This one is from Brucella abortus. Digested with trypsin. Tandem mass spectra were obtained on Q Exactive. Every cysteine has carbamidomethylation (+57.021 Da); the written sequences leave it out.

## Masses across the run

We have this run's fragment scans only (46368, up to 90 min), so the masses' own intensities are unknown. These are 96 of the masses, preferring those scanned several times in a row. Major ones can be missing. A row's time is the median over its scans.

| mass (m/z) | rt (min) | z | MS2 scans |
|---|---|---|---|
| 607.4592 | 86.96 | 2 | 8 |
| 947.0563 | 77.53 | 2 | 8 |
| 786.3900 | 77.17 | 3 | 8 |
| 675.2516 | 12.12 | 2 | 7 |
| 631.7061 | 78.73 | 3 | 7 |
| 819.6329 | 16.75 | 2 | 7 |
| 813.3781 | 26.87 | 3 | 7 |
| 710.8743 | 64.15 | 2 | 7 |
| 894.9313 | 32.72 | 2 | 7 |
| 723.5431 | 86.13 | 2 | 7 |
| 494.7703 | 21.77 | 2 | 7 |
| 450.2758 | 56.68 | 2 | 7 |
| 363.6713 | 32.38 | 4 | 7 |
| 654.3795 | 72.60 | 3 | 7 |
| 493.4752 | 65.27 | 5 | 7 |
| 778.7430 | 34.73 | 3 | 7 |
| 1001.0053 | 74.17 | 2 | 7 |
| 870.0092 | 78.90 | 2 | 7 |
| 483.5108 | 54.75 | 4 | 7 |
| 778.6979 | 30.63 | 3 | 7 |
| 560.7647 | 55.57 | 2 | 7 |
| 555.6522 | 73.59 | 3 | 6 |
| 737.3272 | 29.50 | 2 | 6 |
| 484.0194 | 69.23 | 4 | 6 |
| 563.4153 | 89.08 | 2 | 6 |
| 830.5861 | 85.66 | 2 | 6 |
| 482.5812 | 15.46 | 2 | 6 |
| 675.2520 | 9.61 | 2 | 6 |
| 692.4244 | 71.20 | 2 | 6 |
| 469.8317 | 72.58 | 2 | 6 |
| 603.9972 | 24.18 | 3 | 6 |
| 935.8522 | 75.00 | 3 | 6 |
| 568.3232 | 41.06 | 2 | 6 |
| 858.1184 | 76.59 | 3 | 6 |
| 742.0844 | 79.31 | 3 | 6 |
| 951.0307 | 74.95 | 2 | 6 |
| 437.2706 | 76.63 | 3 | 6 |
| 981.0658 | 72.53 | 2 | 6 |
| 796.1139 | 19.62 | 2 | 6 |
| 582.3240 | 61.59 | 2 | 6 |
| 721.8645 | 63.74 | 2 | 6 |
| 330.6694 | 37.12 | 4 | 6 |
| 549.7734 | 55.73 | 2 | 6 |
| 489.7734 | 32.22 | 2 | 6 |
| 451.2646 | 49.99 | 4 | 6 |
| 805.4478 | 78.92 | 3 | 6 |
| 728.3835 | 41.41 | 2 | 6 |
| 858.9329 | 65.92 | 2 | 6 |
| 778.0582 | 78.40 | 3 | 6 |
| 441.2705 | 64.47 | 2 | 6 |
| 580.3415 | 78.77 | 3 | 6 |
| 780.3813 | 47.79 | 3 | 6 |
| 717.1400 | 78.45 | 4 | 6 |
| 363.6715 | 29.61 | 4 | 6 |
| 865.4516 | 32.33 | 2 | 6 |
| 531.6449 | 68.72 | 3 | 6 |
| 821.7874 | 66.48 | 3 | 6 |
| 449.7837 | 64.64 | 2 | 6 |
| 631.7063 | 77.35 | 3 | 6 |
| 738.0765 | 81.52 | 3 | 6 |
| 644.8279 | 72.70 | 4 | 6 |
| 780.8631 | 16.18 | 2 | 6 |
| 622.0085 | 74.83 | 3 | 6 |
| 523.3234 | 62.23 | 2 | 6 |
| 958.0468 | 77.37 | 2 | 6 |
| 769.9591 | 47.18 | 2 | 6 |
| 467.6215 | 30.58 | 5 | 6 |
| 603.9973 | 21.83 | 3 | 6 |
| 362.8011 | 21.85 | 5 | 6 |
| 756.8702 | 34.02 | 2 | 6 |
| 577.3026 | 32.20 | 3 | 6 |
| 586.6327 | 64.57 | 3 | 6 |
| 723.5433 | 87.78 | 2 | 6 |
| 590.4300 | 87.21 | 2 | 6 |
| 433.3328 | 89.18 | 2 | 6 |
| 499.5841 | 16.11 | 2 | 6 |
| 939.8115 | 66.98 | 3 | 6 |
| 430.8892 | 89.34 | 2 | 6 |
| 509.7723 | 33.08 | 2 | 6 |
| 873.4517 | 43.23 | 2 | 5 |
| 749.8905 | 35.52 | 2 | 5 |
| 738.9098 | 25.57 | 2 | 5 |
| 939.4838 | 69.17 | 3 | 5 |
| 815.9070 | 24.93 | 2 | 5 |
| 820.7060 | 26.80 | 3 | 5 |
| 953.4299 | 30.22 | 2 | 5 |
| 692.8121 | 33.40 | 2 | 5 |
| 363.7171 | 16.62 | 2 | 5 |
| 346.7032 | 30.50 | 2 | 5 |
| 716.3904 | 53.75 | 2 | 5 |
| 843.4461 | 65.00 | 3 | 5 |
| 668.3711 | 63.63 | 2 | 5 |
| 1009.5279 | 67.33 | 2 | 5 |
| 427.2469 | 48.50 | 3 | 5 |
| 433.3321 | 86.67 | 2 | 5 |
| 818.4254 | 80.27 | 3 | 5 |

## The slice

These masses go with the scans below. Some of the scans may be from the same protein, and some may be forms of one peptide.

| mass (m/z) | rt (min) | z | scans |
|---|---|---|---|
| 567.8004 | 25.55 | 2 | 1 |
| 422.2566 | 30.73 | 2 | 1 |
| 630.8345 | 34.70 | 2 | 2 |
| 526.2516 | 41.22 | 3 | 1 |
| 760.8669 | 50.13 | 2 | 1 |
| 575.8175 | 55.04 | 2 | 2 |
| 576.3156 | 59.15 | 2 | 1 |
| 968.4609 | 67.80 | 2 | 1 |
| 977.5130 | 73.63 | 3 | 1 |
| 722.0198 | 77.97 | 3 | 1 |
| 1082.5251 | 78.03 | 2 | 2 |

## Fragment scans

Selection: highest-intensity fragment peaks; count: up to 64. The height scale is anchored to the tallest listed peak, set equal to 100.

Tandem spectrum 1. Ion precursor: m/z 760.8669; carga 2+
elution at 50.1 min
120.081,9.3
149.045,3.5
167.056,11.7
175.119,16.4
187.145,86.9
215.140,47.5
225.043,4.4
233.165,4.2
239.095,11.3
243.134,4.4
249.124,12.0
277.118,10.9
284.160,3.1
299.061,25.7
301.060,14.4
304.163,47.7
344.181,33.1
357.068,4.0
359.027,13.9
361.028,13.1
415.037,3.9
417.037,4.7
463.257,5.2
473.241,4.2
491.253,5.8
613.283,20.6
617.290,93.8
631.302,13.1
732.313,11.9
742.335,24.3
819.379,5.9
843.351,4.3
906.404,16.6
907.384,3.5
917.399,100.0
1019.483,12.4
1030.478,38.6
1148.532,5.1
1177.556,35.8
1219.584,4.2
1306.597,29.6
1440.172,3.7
Interpretation: TIEFLGQDPTDER (prob. 99%)
Source protein: ABC transporter, periplasmic substrate-binding protein, hypothetical (BruAb1_0010, Q57G01)
What each peak is: y1 175.119 | y2 304.163 | y5 617.290 | y6 732.313 | y8 917.399 | y9 1030.478 | y10 1177.556 | y11 1306.597 | b2 215.140 | b3 344.181 | b4 491.253 | y7-NH3 843.351 | b4-H2O 473.241 | a2 187.145 | a4 463.257 | IE internal 243.134 | EF-CO internal 249.124 | EF internal 277.118 | imm F 120.081

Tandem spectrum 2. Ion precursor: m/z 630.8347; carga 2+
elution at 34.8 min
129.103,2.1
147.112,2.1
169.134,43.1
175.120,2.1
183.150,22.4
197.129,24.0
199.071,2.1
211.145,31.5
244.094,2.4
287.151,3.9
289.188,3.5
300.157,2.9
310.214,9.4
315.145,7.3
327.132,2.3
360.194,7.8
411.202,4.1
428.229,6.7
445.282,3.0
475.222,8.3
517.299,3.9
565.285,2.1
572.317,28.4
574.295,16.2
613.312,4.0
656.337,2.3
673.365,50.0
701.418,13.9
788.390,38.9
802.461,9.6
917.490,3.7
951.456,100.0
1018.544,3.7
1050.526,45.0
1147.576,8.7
Interpretation: LPVYDTPQATR (prob. 99%)
Source protein: ABC transporter, periplasmic substrate-binding protein, hypothetical (BruAb1_0010, Q57G01)
What each peak is: y1 175.120 | y5 572.317 | y6 673.365 | y7 788.390 | y8 951.456 | y9 1050.526 | y10 1147.576 | y10²⁺ 574.295 | b2 211.145 | b3 310.214 | y6-NH3 656.337 | y10-H2O²⁺ 565.285 | a2 183.150 | PV-CO internal 169.134 | PV internal 197.129 | PVY internal 360.194 | PVYD internal 475.222

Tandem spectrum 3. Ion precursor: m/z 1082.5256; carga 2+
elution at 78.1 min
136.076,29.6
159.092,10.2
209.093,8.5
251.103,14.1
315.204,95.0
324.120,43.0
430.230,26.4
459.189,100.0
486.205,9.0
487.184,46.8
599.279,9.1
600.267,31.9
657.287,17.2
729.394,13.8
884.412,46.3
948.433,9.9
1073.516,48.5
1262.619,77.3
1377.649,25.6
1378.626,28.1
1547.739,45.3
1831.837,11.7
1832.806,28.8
Interpretation: QPDYLGIDPYSWWIDPAK (prob. 90%)
Source protein: ABC transporter, periplasmic substrate-binding protein, hypothetical (BruAb1_0010, Q57G01)
What each peak is: y3 315.204 | y4 430.230 | y6 729.394 | y10 1262.619 | y11 1377.649 | b2-NH3 209.093 | b3-NH3 324.120 | b4-NH3 487.184 | b5-H2O 599.279 | b5-NH3 600.267 | b6-NH3 657.287 | b8-H2O 884.412 | b15-H2O 1831.837 | b15-NH3 1832.806 | p-H2O²⁺ 1073.516 | YS internal 251.103 | imm Y 136.076 | imm W 159.092

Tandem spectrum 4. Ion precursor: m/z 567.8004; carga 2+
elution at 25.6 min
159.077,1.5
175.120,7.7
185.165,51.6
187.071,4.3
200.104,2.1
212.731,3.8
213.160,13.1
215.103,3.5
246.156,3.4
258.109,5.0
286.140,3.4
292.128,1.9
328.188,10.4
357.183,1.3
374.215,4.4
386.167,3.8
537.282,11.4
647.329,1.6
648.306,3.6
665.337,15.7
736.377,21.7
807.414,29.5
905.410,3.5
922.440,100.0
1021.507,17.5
Interpretation: IVDAAQYQAR (prob. 99%)
Source protein: ABC transporter, periplasmic substrate-binding protein, hypothetical (BruAb1_0010, Q57G01)
What each peak is: y1 175.120 | y2 246.156 | y3 374.215 | y4 537.282 | y5 665.337 | y6 736.377 | y7 807.414 | y8 922.440 | y9 1021.507 | b2 213.160 | b3 328.188 | y5-NH3 648.306 | y8-NH3 905.410 | a2 185.165 | DA-CO internal 159.077 | DA internal 187.071 | AQ internal 200.104 | VD internal 215.103 | DAA internal 258.109 | VDA internal 286.140 | QY internal 292.128 | DAAQ internal 386.167

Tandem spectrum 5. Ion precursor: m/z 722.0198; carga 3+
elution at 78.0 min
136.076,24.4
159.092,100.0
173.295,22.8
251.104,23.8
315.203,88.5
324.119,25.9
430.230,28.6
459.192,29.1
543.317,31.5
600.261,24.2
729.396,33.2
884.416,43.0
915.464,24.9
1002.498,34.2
Same neutral mass as scan 3, at another charge and at about the same time. Recurring here: that scan's y3, y4 and y6.
Interpretation: QPDYLGIDPYSWWIDPAK (prob. 90%)
Source protein: ABC transporter, periplasmic substrate-binding protein, hypothetical (BruAb1_0010, Q57G01)
What each peak is: y3 315.203 | y4 430.230 | y5 543.317 | y6 729.396 | y7 915.464 | y8 1002.498 | b3-NH3 324.119 | b5-NH3 600.261 | b8-H2O 884.416 | YS internal 251.104 | imm Y 136.076 | imm W 159.092

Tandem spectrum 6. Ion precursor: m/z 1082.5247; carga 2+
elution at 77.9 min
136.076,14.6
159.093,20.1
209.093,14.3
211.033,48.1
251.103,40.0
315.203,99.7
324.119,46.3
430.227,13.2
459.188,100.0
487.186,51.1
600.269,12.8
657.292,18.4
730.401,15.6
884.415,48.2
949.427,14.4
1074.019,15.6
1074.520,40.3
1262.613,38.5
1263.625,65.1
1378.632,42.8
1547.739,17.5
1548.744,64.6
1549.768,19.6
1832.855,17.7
The same precursor as scan 3 and at about the same time. Shared peaks include scan 3's y3, y4 and y10.
Interpretation: QPDYLGIDPYSWWIDPAK (prob. 60%) or something unlisted (prob. 40%)
Source protein: ABC transporter, periplasmic substrate-binding protein, hypothetical (BruAb1_0010, Q57G01), if the peptide is right
What each peak is: y3 315.203 | y4 430.227 | y10 1262.613 | y13 1547.739 | b2-NH3 209.093 | b3-NH3 324.119 | b4-NH3 487.186 | b5-NH3 600.269 | b6-NH3 657.292 | b8-H2O 884.415 | p-NH3²⁺ 1074.019 | YS internal 251.103 | imm Y 136.076 | imm W 159.093

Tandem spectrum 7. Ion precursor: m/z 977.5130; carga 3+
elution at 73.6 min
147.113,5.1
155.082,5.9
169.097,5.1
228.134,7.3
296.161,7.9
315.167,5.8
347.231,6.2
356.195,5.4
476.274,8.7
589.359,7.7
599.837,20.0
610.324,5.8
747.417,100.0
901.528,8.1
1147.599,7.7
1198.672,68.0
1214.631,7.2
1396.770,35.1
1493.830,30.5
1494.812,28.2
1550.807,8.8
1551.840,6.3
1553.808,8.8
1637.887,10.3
Interpretation: INSYFAGNELALSGPPTPAEQAILETVK (prob. 90%)
Source protein: ABC transporter, periplasmic substrate-binding protein, hypothetical (BruAb1_0010, Q57G01)
What each peak is: y1 147.113 | y3 347.231 | y4 476.274 | y5 589.359 | y8 901.528 | y11 1198.672 | y11²⁺ 599.837 | y13 1396.770 | y14 1493.830 | y14²⁺ 747.417 | y16 1637.887 | b2 228.134 | b3 315.167 | GP internal 155.082 | PA internal 169.097 | PPT internal 296.161 | PAEQAI internal 610.324

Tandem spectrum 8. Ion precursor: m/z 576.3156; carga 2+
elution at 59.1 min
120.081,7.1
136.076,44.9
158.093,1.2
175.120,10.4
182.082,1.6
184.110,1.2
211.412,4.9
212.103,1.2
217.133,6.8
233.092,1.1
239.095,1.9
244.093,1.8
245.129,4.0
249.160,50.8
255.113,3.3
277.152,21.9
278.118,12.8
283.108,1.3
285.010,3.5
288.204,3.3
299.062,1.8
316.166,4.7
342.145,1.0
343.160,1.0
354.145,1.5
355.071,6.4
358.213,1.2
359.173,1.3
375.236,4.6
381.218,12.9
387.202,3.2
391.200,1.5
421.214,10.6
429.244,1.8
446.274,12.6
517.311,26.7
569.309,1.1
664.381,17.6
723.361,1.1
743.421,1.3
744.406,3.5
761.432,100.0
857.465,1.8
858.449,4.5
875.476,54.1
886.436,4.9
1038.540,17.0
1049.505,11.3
Interpretation: IYNPFAASLR (prob. 99%)
Source protein: ABC transporter, periplasmic substrate-binding protein, hypothetical (BruAb1_0010, Q57G01)
What each peak is: y1 175.120 | y2 288.204 | y3 375.236 | y4 446.274 | y5 517.311 | y6 664.381 | y7 761.432 | y7²⁺ 381.218 | y8 875.476 | y9 1038.540 | b2 277.152 | b3 391.200 | y1-NH3 158.093 | y3-NH3 358.213 | y4-NH3 429.244 | y7-H2O 743.421 | y7-NH3 744.406 | y8-H2O 857.465 | y8-NH3 858.449 | a2 249.160 | NP-CO internal 184.110 | NP internal 212.103 | PF-CO internal 217.133 | PF internal 245.129 | PFA internal 316.166 | NPF internal 359.173 | PFAA internal 387.202 | imm F 120.081 | imm Y 136.076

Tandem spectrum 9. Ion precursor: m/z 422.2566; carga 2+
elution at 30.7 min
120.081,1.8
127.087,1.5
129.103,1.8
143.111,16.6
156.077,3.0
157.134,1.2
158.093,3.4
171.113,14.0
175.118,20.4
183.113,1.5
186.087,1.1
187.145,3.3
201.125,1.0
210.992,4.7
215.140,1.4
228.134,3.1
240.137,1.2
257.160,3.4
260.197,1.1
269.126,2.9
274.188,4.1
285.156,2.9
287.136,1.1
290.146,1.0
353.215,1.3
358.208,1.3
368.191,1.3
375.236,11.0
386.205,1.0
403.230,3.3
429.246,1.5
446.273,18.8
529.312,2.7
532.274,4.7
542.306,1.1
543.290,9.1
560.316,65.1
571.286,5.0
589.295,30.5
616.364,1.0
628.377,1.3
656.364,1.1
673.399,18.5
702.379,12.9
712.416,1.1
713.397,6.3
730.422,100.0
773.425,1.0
Interpretation: IGINATVR (prob. 99%)
Source protein: ABC transporter, periplasmic substrate-binding protein, hypothetical (BruAb1_0010, Q57G01)
What each peak is: y1 175.118 | y2 274.188 | y3 375.236 | y4 446.273 | y5 560.316 | y6 673.399 | y7 730.422 | b2 171.113 | y1-NH3 158.093 | y2-NH3 257.160 | y3-NH3 358.208 | y4-NH3 429.246 | y5-H2O 542.306 | y5-NH3 543.290 | y7-H2O 712.416 | y7-NH3 713.397 | TV-H2O internal 183.113 | NA internal 186.087 | TV internal 201.125 | IN internal 228.134 | NAT-H2O internal 269.126 | GIN internal 285.156 | NAT internal 287.136 | NATV internal 386.205
Further peaks fit a co-eluting peptide: AALGELDR (2+, m/z 422.73): y2 290.146 | y3 403.230 | y4 532.274 | y5 589.295 | y6 702.379

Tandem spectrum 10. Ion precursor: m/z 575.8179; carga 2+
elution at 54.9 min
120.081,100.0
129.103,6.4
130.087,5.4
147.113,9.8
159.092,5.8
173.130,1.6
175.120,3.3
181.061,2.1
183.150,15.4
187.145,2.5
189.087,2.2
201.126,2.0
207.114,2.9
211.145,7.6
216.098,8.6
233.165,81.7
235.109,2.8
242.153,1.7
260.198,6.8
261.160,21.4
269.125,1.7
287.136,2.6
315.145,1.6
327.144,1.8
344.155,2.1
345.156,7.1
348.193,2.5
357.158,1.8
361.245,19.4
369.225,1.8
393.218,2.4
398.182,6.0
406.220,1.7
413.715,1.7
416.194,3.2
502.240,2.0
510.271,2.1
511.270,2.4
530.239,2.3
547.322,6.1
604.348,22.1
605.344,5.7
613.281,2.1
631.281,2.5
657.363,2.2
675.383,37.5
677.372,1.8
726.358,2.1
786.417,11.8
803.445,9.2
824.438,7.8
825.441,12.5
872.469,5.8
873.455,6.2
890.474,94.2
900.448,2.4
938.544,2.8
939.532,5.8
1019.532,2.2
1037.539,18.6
Interpretation: LFSQAGWTLK (prob. 99%)
Source protein: ABC transporter, periplasmic substrate-binding protein, hypothetical (BruAb1_0010, Q57G01)
What each peak is: y1 147.113 | y2 260.198 | y3 361.245 | y4 547.322 | y5 604.348 | y6 675.383 | y7 803.445 | y8 890.474 | y9 1037.539 | b2 261.160 | b3 348.193 | y1-H2O 129.103 | y1-NH3 130.087 | y7-NH3 786.417 | y7-H2O²⁺ 393.218 | y8-H2O 872.469 | y8-NH3 873.455 | y9-H2O 1019.532 | y9-H2O²⁺ 510.271 | a2 233.165 | FS-CO internal 207.114 | SQ internal 216.098 | FS internal 235.109 | SQA-H2O internal 269.125 | SQA internal 287.136 | AGW internal 315.145 | GWT-H2O internal 327.144 | SQAG internal 344.155 | GWT internal 345.156 | AGWT internal 416.194 | imm F 120.081 | imm W 159.092

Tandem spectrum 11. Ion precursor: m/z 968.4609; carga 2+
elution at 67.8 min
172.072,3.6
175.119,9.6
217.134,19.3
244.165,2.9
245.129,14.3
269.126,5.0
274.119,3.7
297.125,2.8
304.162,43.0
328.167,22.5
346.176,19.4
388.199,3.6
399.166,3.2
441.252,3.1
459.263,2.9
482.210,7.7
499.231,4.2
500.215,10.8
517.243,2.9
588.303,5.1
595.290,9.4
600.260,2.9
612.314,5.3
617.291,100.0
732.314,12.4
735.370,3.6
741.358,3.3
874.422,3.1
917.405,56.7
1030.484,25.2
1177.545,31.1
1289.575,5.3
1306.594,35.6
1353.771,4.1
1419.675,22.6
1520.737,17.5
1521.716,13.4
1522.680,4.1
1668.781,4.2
Against scan 1, this peptide measures about 415.19 Da heavier. Shared peaks include that scan's y1, y2, y5, y6, y8, y9, y10 and y11.
Interpretation: GNPFTIEFLGQDPTDER (prob. 99%)
Source protein: ABC transporter, periplasmic substrate-binding protein, hypothetical (BruAb1_0010, Q57G01)
What each peak is: y1 175.119 | y2 304.162 | y5 617.291 | y6 732.314 | y8 917.405 | y9 1030.484 | y10 1177.545 | y11 1306.594 | y12 1419.675 | y13 1520.737 | b2 172.072 | b3 269.126 | b5 517.243 | y5-NH3 600.260 | y11-NH3 1289.575 | y15-NH3²⁺ 874.422 | b4-NH3 399.166 | b5-H2O 499.231 | b5-NH3 500.215 | b6-H2O 612.314 | b7-H2O 741.358 | PF-CO internal 217.134 | PF internal 245.129 | PFT-H2O internal 328.167 | PFT internal 346.176 | PFTI internal 459.263 | PFTIE internal 588.303 | PFTIEF internal 735.370

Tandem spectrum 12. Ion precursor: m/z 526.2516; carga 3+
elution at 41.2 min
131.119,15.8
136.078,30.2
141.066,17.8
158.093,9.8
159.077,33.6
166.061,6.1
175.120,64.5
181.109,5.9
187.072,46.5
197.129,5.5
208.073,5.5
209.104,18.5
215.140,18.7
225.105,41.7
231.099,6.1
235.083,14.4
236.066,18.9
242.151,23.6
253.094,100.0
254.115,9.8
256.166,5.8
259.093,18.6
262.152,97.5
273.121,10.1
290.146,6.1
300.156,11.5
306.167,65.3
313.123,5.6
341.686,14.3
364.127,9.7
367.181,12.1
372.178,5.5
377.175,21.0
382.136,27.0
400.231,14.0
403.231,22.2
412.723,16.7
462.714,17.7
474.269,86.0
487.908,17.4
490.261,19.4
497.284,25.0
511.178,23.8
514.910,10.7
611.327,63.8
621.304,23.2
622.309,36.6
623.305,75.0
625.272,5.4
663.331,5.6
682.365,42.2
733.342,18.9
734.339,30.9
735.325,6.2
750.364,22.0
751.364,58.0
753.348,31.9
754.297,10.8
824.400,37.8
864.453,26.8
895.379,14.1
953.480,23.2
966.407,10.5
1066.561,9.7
Interpretation: DHEELEAAAHALDR (prob. 99%)
Source protein: ABC transporter, periplasmic substrate-binding protein, hypothetical (BruAb1_0010, Q57G01)
What each peak is: y1 175.120 | y2 290.146 | y3 403.231 | y4 474.269 | y5 611.327 | y5²⁺ 306.167 | y6 682.365 | y6²⁺ 341.686 | y8²⁺ 412.723 | y9 953.480 | y10 1066.561 | y13³⁺ 487.908 | b2 253.094 | b3 382.136 | b4 511.178 | b8 895.379 | y1-NH3 158.093 | y2-NH3 273.121 | b2-H2O 235.083 | b3-H2O 364.127 | ALD internal 300.156 | EEL internal 372.178

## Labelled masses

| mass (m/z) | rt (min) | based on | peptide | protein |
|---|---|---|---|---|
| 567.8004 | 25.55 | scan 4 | IVDAAQYQAR | ABC transporter, periplasmic substrate-binding protein, hypothetical (Q57G01) |
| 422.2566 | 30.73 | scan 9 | IGINATVR | ABC transporter, periplasmic substrate-binding protein, hypothetical (Q57G01) |
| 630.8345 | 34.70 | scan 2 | LPVYDTPQATR | ABC transporter, periplasmic substrate-binding protein, hypothetical (Q57G01) |
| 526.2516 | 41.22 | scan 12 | DHEELEAAAHALDR | ABC transporter, periplasmic substrate-binding protein, hypothetical (Q57G01) |
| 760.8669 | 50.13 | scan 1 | TIEFLGQDPTDER | ABC transporter, periplasmic substrate-binding protein, hypothetical (Q57G01) |
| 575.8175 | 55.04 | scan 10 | LFSQAGWTLK | ABC transporter, periplasmic substrate-binding protein, hypothetical (Q57G01) |
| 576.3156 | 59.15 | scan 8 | IYNPFAASLR | ABC transporter, periplasmic substrate-binding protein, hypothetical (Q57G01) |
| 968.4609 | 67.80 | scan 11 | GNPFTIEFLGQDPTDER | ABC transporter, periplasmic substrate-binding protein, hypothetical (Q57G01) |
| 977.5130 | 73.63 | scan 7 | INSYFAGNELALSGPPTPAEQAILETVK | ABC transporter, periplasmic substrate-binding protein, hypothetical (Q57G01) |
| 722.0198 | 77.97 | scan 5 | QPDYLGIDPYSWWIDPAK | ABC transporter, periplasmic substrate-binding protein, hypothetical (Q57G01) |
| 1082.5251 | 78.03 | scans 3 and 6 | QPDYLGIDPYSWWIDPAK | ABC transporter, periplasmic substrate-binding protein, hypothetical (Q57G01) |

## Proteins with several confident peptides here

- Scans 1, 2, 3, 4, 5, 7, 8, 9, 10, 11 and 12: 10 peptides of ABC transporter, periplasmic substrate-binding protein, hypothetical (BruAb1_0010, Q57G01). These scans cover residues 369-396, 410-420, 429-438, 447-473, 475-492, 552-565 and 596-613 of its 622 residues. Scan 6 may belong here too.